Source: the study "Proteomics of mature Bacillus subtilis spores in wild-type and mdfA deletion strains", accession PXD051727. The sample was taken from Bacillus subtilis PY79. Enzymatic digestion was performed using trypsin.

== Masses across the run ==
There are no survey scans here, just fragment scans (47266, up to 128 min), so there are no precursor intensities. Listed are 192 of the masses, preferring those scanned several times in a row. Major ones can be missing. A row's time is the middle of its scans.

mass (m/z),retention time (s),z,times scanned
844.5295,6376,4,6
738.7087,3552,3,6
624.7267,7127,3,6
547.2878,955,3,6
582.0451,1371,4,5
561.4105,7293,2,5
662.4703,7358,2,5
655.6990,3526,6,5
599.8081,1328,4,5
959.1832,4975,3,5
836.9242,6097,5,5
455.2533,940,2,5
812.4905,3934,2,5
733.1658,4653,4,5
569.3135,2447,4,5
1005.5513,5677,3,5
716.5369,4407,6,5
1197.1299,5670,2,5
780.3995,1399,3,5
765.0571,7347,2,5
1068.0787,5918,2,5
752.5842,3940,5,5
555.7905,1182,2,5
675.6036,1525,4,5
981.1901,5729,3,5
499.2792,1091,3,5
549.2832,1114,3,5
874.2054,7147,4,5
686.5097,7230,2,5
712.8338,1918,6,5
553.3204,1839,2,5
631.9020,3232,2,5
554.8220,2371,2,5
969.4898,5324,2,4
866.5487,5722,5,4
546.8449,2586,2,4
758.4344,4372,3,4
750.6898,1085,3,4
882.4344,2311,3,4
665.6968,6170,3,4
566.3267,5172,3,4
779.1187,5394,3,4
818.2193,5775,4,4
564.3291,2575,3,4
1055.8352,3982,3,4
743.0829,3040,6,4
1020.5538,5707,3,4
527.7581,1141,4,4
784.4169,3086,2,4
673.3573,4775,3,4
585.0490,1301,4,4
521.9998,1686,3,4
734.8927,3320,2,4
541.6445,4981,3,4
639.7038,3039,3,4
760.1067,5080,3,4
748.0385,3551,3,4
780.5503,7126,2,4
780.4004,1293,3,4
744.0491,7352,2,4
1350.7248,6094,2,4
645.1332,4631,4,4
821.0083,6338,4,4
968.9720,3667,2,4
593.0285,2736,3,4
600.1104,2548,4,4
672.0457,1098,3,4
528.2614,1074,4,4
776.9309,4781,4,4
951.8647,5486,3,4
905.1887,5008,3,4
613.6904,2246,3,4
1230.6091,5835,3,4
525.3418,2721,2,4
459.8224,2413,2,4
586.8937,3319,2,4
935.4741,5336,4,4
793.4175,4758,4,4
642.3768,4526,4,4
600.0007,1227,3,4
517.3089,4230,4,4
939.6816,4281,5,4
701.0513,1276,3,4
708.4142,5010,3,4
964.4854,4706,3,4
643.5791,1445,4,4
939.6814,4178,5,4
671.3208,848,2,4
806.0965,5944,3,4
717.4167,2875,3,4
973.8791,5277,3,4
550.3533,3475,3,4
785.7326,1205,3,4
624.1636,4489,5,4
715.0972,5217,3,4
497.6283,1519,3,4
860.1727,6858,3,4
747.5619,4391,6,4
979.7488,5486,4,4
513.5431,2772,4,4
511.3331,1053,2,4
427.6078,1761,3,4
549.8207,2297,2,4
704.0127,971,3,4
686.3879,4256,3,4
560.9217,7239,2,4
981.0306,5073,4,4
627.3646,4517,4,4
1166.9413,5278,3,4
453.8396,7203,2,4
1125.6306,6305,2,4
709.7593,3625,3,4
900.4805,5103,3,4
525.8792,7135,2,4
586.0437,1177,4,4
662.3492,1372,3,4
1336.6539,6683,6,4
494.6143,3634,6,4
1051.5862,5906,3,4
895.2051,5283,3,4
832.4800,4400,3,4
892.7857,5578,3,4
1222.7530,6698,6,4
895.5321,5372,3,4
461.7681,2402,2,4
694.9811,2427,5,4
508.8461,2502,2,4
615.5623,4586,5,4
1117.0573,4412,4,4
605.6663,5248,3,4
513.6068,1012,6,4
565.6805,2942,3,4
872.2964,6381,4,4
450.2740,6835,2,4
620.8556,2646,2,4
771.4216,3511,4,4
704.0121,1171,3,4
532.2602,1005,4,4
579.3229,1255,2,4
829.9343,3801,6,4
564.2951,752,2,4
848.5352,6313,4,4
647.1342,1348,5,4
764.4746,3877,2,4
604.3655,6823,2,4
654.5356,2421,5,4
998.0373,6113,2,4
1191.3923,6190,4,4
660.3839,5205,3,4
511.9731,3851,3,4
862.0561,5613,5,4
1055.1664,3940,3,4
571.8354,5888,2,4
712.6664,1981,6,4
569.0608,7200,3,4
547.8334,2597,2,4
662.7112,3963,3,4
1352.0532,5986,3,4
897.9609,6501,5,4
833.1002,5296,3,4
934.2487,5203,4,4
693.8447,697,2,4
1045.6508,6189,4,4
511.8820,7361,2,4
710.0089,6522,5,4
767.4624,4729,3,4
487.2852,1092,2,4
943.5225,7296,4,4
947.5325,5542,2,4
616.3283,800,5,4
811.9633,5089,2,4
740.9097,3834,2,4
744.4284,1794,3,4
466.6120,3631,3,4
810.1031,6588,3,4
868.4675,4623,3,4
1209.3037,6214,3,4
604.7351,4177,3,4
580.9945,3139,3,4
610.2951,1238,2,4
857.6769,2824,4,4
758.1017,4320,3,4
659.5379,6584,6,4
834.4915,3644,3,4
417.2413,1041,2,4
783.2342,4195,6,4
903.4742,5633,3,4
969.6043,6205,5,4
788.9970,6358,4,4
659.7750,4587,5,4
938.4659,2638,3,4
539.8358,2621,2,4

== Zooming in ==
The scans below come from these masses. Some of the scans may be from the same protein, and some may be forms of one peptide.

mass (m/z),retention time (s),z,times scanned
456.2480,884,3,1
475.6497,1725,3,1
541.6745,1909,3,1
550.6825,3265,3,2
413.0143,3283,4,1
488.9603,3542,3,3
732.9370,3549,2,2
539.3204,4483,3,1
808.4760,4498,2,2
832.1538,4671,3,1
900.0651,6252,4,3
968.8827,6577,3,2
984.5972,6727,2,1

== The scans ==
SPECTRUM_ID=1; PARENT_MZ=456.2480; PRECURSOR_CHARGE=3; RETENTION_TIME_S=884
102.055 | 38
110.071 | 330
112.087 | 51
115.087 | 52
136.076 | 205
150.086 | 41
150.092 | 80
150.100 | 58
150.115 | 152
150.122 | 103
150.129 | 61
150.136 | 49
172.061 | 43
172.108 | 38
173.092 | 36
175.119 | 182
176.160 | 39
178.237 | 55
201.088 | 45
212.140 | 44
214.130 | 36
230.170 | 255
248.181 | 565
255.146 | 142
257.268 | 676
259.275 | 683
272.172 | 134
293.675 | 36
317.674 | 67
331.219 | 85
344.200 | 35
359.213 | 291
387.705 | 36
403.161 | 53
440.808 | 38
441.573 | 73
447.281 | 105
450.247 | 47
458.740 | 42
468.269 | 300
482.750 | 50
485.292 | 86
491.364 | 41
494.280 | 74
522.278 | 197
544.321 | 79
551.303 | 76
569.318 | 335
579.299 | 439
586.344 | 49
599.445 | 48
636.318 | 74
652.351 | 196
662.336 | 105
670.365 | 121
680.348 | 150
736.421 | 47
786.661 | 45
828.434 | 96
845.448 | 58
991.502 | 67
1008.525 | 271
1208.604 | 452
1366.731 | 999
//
First choice: [TMT6plex]-EYGTTTGRPR, 0.99
Protein: a variant or close relative of Adenylosuccinate synthetase (purA, P29726)
Fragment matches: 175.119 y1, 272.172 y2, 485.292 y4, 586.344 y5, 293.675 y5++, 344.200 y6++, 1008.525 y9, 359.213 b1, 522.278 b2, 579.299 b3, 680.348 b4, 255.146 y2-NH3, 468.269 y4-NH3, 569.318 y5-NH3, 670.365 y6-NH3, 828.434 y8-NH3, 991.502 y9-NH3, 662.336 b4-H2O, 331.219 a1, 494.280 a2, 551.303 a3, 652.351 a4, 450.247 precursor-H2O+++, 1366.731 precursor, 102.055 imm E, 112.087 imm R-NH3, 136.076 imm Y, 230.170 intact tag

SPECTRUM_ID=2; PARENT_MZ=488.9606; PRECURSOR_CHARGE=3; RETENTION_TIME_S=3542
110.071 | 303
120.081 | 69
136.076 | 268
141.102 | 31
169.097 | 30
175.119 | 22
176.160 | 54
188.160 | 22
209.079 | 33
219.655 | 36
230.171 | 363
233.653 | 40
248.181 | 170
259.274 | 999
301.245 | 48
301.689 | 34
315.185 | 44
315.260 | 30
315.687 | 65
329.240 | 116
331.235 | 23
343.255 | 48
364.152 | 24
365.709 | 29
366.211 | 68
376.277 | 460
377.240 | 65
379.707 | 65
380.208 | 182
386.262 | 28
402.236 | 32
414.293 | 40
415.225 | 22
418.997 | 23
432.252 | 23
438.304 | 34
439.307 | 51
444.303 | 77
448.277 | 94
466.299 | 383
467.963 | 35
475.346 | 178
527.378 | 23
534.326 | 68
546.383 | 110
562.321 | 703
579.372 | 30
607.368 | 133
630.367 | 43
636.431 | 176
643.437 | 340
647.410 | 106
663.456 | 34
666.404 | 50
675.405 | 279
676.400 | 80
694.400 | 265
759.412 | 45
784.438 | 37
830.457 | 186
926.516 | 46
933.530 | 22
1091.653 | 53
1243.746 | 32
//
First choice: [TMT6plex]-FANIM[Oxidation]PAVK[TMT6plex], 0.99
Protein: Phosphoribosylformylglycinamidine synthase subunit PurQ (purQ, P12041)
Fragment matches: 376.277 y1, 475.346 y2, 546.383 y3, 643.437 y4, 377.240 b1, 448.277 b2, 562.321 b3, 675.405 b4, 534.326 a3, 647.410 a4, 120.081 imm F, 230.171 intact tag

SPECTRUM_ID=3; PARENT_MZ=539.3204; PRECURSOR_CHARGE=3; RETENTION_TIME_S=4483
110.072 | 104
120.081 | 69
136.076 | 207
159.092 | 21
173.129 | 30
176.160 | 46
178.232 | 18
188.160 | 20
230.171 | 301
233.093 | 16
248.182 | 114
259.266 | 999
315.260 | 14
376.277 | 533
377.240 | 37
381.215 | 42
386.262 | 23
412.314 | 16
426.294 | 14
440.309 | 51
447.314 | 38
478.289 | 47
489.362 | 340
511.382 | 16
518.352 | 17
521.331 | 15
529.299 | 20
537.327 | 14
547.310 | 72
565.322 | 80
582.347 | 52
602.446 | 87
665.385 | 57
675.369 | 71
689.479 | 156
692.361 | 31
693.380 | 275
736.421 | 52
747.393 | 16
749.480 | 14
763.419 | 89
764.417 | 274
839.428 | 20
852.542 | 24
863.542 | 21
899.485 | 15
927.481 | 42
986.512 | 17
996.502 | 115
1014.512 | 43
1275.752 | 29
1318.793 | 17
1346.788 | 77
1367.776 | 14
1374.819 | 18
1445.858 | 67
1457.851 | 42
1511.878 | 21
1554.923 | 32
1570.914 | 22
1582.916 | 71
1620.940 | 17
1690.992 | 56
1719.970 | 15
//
First choice: [TMT6plex]-FTSQAYSLLK[TMT6plex], 0.99
Protein: Ribosomal protein L11 methyltransferase (prmA, P54460)
Fragment matches: 376.277 y1, 489.362 y2, 602.446 y3, 689.479 y4, 852.542 y5, 377.240 b1, 478.289 b2, 565.322 b3, 693.380 b4, 764.417 b5, 927.481 b6, 1014.512 b7, 547.310 b3-H2O, 675.369 b4-H2O, 747.393 b5-NH3, 996.502 b7-H2O, 537.327 a3, 665.385 a4, 736.421 a5, 899.485 a6, 986.512 a7, 120.081 imm F, 136.076 imm Y, 230.171 intact tag

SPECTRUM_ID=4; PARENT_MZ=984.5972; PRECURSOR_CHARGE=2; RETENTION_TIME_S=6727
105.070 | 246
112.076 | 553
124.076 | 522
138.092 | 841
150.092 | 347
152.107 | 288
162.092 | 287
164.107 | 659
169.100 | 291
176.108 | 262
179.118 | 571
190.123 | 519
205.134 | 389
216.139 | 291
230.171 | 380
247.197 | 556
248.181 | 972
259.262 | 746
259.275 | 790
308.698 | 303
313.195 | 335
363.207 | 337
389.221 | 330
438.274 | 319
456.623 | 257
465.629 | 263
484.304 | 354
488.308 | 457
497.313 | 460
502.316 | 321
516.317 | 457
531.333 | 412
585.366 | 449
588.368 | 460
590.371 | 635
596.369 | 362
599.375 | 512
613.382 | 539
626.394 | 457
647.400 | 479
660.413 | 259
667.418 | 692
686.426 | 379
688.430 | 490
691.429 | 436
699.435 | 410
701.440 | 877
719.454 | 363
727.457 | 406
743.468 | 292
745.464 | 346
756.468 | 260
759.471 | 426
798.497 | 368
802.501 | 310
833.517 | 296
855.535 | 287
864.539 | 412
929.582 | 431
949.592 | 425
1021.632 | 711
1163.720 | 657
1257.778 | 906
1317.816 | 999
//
First choice: no confident match

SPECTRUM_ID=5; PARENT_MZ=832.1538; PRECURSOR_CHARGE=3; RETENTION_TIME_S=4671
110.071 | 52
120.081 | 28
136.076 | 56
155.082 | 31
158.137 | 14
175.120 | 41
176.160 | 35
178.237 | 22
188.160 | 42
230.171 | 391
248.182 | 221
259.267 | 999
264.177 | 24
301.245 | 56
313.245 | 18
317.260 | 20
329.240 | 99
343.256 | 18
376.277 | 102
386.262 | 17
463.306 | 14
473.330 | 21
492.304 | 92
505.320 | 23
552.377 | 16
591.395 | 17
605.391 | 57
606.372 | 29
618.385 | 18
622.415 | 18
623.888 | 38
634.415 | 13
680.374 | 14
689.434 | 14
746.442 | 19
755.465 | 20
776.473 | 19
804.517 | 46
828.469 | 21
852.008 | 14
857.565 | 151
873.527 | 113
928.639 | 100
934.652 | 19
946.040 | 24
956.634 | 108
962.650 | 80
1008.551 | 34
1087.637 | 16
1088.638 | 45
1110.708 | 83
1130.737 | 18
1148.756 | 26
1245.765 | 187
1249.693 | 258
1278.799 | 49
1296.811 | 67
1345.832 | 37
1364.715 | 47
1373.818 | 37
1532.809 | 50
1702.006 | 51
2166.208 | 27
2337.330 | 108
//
First choice: [TMT6plex]-VYIK[TMT6plex]PAN[Deamidated]GALGTGIYQLTR, 0.99
Protein: Endospore coat-associated protein YheD (yheD, O07545)
Fragment matches: 175.120 y1, 680.374 y5, 1008.551 y9, 1249.693 y12, 1364.715 y13, 1532.809 y15, 2166.208 y18, 329.240 b1, 492.304 b2, 605.391 b3, 962.650 b4, 1130.737 b6, 1245.765 b7, 1373.818 b9, 1702.006 b13, 301.245 a1, 934.652 a4, 1345.832 a9, 634.415 internal YIK[TMT6plex], 136.076 imm Y, 230.171 intact tag

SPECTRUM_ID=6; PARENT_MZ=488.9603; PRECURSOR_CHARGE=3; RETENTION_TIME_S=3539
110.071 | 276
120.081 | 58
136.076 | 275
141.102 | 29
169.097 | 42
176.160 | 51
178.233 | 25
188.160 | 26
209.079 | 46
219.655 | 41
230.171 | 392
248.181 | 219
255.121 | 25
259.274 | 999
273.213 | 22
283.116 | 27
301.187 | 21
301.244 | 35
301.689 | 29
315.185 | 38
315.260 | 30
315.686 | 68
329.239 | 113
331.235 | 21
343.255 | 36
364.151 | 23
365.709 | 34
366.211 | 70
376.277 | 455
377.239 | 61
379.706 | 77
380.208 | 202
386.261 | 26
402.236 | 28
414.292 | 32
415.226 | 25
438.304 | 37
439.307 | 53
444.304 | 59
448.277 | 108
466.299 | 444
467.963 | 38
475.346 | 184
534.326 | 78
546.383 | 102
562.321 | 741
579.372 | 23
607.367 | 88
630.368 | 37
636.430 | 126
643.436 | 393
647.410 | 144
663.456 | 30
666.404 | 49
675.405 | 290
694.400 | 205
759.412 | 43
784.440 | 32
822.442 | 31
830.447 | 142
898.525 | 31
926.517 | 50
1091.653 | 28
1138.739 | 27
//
Same precursor as scan 2 and at about the same time. Recurring here: that scan's b1, b2, b3, b4, y1, y2, y3 and y4.
First choice: [TMT6plex]-FANIM[Oxidation]PAVK[TMT6plex], 0.99
Protein: Phosphoribosylformylglycinamidine synthase subunit PurQ (purQ, P12041)
Fragment matches: 376.277 y1, 475.346 y2, 546.383 y3, 643.436 y4, 377.239 b1, 448.277 b2, 562.321 b3, 675.405 b4, 822.442 b5, 534.326 a3, 647.410 a4, 120.081 imm F, 230.171 intact tag

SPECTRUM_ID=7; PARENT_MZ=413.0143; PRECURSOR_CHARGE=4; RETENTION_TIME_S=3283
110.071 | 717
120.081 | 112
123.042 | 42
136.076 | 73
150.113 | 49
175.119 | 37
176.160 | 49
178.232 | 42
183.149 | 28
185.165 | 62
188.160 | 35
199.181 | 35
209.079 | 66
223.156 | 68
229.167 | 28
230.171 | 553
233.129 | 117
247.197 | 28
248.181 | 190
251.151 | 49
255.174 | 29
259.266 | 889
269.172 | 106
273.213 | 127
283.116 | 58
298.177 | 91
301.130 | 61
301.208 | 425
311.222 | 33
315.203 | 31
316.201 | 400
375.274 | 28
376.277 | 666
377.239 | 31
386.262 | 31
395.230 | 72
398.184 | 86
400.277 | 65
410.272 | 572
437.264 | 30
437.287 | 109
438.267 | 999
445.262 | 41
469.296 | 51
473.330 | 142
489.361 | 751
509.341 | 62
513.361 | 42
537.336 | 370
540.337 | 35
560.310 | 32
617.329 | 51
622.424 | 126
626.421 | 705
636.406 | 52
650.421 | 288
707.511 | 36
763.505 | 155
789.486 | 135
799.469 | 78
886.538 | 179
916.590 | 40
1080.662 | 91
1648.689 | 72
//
First choice: [TMT6plex]-AHVILPYHLK[TMT6plex], 0.99
Protein: Adenylosuccinate synthetase (purA, P29726)
Fragment matches: 376.277 y1, 489.361 y2, 626.421 y3, 789.486 y4, 886.538 y5, 301.208 b1, 438.267 b2, 537.336 b3, 269.172 b3++, 650.421 b4, 763.505 b5, 273.213 a1, 410.272 a2, 509.341 a3, 622.424 a4, 223.156 internal HL-CO, 251.151 internal HL, 301.130 internal YH, 398.184 internal PYH, 110.071 imm H, 136.076 imm Y, 230.171 intact tag

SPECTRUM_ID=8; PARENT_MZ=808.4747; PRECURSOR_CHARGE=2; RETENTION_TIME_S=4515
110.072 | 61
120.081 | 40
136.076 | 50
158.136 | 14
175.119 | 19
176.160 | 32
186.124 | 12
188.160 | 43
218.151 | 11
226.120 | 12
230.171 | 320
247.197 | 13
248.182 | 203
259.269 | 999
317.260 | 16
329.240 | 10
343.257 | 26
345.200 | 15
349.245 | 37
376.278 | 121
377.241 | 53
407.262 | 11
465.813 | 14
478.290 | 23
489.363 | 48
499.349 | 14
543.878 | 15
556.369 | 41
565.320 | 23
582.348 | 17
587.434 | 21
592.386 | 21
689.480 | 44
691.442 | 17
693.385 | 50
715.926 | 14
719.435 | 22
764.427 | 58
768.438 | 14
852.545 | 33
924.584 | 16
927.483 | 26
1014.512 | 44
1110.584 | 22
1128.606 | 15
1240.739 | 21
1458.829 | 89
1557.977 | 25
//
The same neutral mass as scan 3, in a different charge state. Shared peaks include scan 3's b3, b4, b6, b7, y1, y2, y4 and y5.
First choice: [TMT6plex]-FTSQAYSLLK[TMT6plex], 0.99
Protein: Ribosomal protein L11 methyltransferase (prmA, P54460)
Fragment matches: 376.278 y1, 489.363 y2, 689.480 y4, 852.545 y5, 377.241 b1, 478.290 b2, 565.320 b3, 693.385 b4, 927.483 b6, 1014.512 b7, 1110.584 b8-NH3, 349.245 a1, 120.081 imm F, 136.076 imm Y, 230.171 intact tag

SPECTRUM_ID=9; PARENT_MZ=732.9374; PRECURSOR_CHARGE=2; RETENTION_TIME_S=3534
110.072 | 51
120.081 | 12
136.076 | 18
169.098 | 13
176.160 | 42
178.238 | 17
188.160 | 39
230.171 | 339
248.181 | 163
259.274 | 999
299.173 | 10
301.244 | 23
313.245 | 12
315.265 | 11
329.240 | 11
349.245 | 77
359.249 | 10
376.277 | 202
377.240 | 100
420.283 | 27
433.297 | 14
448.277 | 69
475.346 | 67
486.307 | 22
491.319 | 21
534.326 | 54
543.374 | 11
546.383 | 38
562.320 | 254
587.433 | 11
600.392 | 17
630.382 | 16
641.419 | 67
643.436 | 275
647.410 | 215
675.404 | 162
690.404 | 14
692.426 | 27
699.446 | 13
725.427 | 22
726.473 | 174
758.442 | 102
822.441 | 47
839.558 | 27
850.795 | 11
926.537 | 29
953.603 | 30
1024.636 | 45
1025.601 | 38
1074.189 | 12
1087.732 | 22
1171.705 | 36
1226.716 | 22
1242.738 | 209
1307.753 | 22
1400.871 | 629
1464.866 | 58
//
The same neutral mass as scan 2, in a different charge state and at about the same time. The peaks in common include that scan's b1, b2, b3, b4, y1, y2, y3 and y4.
First choice: [TMT6plex]-FANIM[Oxidation]PAVK[TMT6plex], 0.99
Protein: Phosphoribosylformylglycinamidine synthase subunit PurQ (purQ, P12041)
Fragment matches: 376.277 y1, 475.346 y2, 546.383 y3, 643.436 y4, 377.240 b1, 448.277 b2, 562.320 b3, 675.404 b4, 822.441 b5, 359.249 y1-NH3, 726.473 y5-CH4SO, 839.558 y6-CH4SO, 953.603 y7-CH4SO, 1024.636 y8-CH4SO, 758.442 b5-CH4SO, 926.537 b7-CH4SO, 1025.601 b8-CH4SO, 349.245 a1, 420.283 a2, 534.326 a3, 647.410 a4, 1464.866 precursor, 299.173 internal ANI, 120.081 imm F, 230.171 intact tag

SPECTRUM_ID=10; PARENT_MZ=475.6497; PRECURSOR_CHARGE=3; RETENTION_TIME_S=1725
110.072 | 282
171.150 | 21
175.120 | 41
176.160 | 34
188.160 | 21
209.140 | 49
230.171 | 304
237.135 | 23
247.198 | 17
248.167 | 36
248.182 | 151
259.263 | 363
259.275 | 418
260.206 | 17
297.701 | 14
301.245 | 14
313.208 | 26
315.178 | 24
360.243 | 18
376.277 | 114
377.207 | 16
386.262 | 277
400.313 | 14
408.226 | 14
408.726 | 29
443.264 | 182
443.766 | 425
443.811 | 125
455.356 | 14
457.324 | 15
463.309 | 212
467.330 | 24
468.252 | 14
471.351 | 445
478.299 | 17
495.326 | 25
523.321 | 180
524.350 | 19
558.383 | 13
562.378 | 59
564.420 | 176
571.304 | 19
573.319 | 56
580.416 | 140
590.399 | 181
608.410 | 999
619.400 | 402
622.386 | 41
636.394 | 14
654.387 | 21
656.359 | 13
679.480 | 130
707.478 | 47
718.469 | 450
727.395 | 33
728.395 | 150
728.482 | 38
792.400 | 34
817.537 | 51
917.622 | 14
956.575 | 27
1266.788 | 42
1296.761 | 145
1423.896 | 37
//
First choice: IK[TMT6plex]HVVGVSK[TMT6plex], 0.99
Protein: Adenylosuccinate synthetase (purA, P29726)
Fragment matches: 376.277 y1, 463.309 y2, 562.378 y3, 619.400 y4, 718.469 y5, 817.537 y6, 471.351 b2, 608.410 b3, 707.478 b4, 590.399 b3-H2O, 580.416 a3, 679.480 a4, 209.140 internal HV-CO, 237.135 internal HV, 467.330 internal K[TMT6plex]H-CO, 495.326 internal K[TMT6plex]H, 110.072 imm H, 230.171 intact tag

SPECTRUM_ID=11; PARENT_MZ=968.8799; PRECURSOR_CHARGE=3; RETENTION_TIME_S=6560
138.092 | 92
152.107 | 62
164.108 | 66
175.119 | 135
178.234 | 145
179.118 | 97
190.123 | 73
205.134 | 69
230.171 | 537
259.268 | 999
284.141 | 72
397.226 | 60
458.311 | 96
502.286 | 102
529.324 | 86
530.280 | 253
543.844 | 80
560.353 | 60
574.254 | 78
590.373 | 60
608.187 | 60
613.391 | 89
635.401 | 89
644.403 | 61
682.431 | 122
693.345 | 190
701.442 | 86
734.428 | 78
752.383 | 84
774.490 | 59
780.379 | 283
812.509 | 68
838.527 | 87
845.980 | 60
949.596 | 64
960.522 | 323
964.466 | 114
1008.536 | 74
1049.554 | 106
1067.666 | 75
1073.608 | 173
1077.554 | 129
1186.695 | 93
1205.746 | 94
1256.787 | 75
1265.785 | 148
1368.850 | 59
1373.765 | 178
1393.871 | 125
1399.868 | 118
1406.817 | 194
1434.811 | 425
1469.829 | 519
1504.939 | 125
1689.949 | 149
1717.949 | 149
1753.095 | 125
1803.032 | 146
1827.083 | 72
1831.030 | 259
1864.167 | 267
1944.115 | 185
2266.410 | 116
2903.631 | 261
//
First choice: [TMT6plex]-GNEYSPSIK[TMT6plex]PWILPEFEALVR selected as M+1, 0.99
Protein: Bacilliredoxin reductase Bdr (bdr, P50736)
Fragment matches: 175.119 y1, 458.311 y4, 734.428 y6, 960.522 y8, 1073.608 y9, 1186.695 y10, 1469.829 y12, 1827.083 y13, 530.280 b3, 693.345 b4, 780.379 b5, 964.466 b7, 1077.554 b8, 1434.811 b9, 1717.949 b11, 1831.030 b12, 1944.115 b13, 502.286 a3, 752.383 a5, 1049.554 a8, 1406.817 a9, 1689.949 a11, 1803.032 a12, 2903.631 precursor, 397.226 internal PWI, 574.254 internal PEFEA, 230.171 intact tag

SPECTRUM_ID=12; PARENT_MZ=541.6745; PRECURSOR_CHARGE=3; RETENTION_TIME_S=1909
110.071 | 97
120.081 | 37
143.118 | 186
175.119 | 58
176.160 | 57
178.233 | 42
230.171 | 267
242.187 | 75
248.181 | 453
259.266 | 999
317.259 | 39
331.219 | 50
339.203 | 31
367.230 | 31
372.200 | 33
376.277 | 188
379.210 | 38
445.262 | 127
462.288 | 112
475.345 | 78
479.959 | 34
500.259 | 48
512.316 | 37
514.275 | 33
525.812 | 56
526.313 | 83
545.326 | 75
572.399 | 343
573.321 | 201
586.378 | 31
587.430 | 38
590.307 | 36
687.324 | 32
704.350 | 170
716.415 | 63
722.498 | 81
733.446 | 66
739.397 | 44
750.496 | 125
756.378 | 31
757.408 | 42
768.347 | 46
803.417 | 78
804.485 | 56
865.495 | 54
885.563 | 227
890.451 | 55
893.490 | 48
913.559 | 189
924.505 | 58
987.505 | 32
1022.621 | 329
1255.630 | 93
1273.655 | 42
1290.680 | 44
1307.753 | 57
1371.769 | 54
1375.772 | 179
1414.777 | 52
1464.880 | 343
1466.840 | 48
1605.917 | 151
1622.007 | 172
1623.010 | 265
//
First choice: [TMT6plex]-K[TMT6plex]YYHPVK[TMT6plex] selected as M+1, 0.99
Protein: Ribosomal protein L11 methyltransferase (prmA, P54460)
Fragment matches: 376.277 y1, 475.345 y2, 572.399 y3, 587.430 b1, 750.496 b2, 913.559 b3, 525.812 b4++, 722.498 a2, 885.563 a3, 1622.007 precursor, 110.071 imm H, 230.171 intact tag, 526.313 b4++ M+1, 1623.010 precursor M+1

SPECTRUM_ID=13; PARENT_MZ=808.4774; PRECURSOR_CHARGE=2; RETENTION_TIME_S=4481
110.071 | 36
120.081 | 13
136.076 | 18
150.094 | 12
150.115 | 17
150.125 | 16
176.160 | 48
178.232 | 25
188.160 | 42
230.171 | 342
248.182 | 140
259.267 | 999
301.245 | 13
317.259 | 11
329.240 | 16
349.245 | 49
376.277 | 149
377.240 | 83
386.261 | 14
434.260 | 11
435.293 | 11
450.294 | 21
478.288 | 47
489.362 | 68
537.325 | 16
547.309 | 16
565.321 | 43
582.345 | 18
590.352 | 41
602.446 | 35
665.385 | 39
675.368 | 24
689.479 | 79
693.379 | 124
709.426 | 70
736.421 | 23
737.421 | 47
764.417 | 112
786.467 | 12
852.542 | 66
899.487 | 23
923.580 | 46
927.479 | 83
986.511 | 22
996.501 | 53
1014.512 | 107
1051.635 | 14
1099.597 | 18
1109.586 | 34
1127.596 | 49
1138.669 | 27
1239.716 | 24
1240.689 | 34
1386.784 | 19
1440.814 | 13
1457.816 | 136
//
The same neutral mass as scan 3, at another charge and at about the same time. Shared peaks include that scan's b5, b6, b7, y1, y2, y3, y4 and y5.
First choice: [TMT6plex]-FTSQAYSLLK[TMT6plex], 0.99
Protein: Ribosomal protein L11 methyltransferase (prmA, P54460)
Fragment matches: 376.277 y1, 489.362 y2, 602.446 y3, 689.479 y4, 852.542 y5, 923.580 y6, 1051.635 y7, 1138.669 y8, 1239.716 y9, 377.240 b1, 478.288 b2, 565.321 b3, 693.379 b4, 764.417 b5, 927.479 b6, 1014.512 b7, 1127.596 b8, 1240.689 b9, 547.309 b3-H2O, 675.368 b4-H2O, 996.501 b7-H2O, 1109.586 b8-H2O, 349.245 a1, 450.294 a2, 537.325 a3, 665.385 a4, 736.421 a5, 899.487 a6, 986.511 a7, 1099.597 a8, 120.081 imm F, 136.076 imm Y, 230.171 intact tag

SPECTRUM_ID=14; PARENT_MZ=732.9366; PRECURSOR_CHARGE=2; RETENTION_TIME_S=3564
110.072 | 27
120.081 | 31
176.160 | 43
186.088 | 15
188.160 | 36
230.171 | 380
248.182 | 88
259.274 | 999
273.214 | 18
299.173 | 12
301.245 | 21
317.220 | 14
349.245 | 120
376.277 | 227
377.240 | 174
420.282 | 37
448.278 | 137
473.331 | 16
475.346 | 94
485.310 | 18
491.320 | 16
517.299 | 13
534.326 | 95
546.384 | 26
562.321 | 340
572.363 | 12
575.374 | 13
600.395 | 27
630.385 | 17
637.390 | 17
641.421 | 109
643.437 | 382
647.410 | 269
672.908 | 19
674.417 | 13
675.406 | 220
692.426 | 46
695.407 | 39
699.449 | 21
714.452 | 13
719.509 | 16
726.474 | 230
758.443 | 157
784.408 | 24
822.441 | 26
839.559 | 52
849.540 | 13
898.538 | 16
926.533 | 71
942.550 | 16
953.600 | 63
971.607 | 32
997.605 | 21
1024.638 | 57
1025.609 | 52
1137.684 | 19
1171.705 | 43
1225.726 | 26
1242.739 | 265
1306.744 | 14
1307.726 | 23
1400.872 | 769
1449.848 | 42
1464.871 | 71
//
Same neutral mass as scan 6, in a different charge state and at about the same time. Recurring here: scan 6's b2, b3, b4, b5, y1, y2, y3 and y4.
First choice: [TMT6plex]-FANIM[Oxidation]PAVK[TMT6plex], 0.99
Protein: Phosphoribosylformylglycinamidine synthase subunit PurQ (purQ, P12041)
Fragment matches: 376.277 y1, 475.346 y2, 546.384 y3, 643.437 y4, 377.240 b1, 448.278 b2, 562.321 b3, 675.406 b4, 822.441 b5, 726.474 y5-CH4SO, 839.559 y6-CH4SO, 953.600 y7-CH4SO, 1024.638 y8-CH4SO, 758.443 b5-CH4SO, 926.533 b7-CH4SO, 1025.609 b8-CH4SO, 349.245 a1, 420.282 a2, 534.326 a3, 647.410 a4, 1464.871 precursor, 299.173 internal ANI, 120.081 imm F, 230.171 intact tag

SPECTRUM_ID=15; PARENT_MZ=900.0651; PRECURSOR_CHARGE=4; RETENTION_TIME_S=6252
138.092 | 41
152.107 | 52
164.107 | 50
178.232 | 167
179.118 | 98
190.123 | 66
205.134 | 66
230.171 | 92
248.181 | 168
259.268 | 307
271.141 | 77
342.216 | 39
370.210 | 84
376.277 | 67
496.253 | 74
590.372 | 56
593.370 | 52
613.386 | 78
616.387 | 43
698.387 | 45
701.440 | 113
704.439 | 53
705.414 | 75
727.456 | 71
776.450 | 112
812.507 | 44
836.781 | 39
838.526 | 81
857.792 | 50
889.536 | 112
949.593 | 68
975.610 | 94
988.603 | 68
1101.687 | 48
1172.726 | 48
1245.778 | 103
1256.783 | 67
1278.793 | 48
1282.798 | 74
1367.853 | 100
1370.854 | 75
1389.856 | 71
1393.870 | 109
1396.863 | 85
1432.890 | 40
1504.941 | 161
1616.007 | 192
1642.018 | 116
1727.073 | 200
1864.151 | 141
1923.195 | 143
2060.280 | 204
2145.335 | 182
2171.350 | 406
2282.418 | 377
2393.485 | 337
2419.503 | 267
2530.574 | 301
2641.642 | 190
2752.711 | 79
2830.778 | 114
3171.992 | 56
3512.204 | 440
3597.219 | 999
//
First choice: unknown

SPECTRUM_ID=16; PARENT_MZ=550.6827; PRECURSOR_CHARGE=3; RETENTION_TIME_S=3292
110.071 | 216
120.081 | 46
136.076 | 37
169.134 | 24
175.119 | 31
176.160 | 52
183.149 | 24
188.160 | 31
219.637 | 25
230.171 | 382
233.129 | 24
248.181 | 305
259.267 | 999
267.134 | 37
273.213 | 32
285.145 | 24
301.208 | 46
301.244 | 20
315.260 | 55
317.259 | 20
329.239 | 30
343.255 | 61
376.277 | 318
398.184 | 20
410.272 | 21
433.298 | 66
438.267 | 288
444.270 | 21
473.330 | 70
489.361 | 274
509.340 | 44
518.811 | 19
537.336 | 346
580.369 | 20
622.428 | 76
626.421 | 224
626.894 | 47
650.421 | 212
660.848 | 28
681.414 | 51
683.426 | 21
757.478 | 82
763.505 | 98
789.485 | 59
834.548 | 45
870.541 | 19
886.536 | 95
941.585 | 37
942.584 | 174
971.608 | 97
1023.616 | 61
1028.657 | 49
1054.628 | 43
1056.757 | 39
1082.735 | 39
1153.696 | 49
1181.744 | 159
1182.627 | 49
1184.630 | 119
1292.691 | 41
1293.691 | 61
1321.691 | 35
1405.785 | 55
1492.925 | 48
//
First choice: [TMT6plex]-AHVILPYHLK[TMT6plex] selected as M+1, 0.99
Protein: Adenylosuccinate synthetase (purA, P29726)
Fragment matches: 376.277 y1, 489.361 y2, 626.421 y3, 789.485 y4, 886.536 y5, 301.208 b1, 438.267 b2, 219.637 b2++, 537.336 b3, 650.421 b4, 763.505 b5, 1023.616 b7, 273.213 a1, 410.272 a2, 509.340 a3, 622.428 a4, 398.184 internal PYH, 110.071 imm H, 136.076 imm Y, 230.171 intact tag

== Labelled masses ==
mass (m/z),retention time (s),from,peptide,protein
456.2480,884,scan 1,[TMT6plex]-EYGTTTGRPR,a variant or close relative of purA
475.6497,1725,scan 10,IK[TMT6plex]HVVGVSK[TMT6plex],purA
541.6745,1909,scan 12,[TMT6plex]-K[TMT6plex]YYHPVK[TMT6plex] selected as M+1,prmA
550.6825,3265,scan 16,[TMT6plex]-AHVILPYHLK[TMT6plex] selected as M+1,purA
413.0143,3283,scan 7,[TMT6plex]-AHVILPYHLK[TMT6plex],purA
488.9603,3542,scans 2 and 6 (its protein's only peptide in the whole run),[TMT6plex]-FANIM[Oxidation]PAVK[TMT6plex],purQ (rests on one peptide)
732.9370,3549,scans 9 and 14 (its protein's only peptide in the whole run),[TMT6plex]-FANIM[Oxidation]PAVK[TMT6plex],purQ (rests on one peptide)
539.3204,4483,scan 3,[TMT6plex]-FTSQAYSLLK[TMT6plex],prmA
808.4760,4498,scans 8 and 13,[TMT6plex]-FTSQAYSLLK[TMT6plex],prmA
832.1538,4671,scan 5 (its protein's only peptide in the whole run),[TMT6plex]-VYIK[TMT6plex]PAN[Deamidated]GALGTGIYQLTR,yheD (rests on one peptide)
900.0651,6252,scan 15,not assigned,-
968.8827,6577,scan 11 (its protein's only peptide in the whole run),[TMT6plex]-GNEYSPSIK[TMT6plex]PWILPEFEALVR selected as M+1,bdr (rests on one peptide)
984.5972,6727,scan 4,not assigned,-

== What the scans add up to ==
- Scans 1, 7, 10 and 16: 3 peptides of Adenylosuccinate synthetase (purA, P29726) or of its close relatives.
- Scans 3, 8, 12 and 13: 2 peptides of Ribosomal protein L11 methyltransferase (prmA, P54460). These scans cover residues 116-122 and 257-266 of its 311 residues.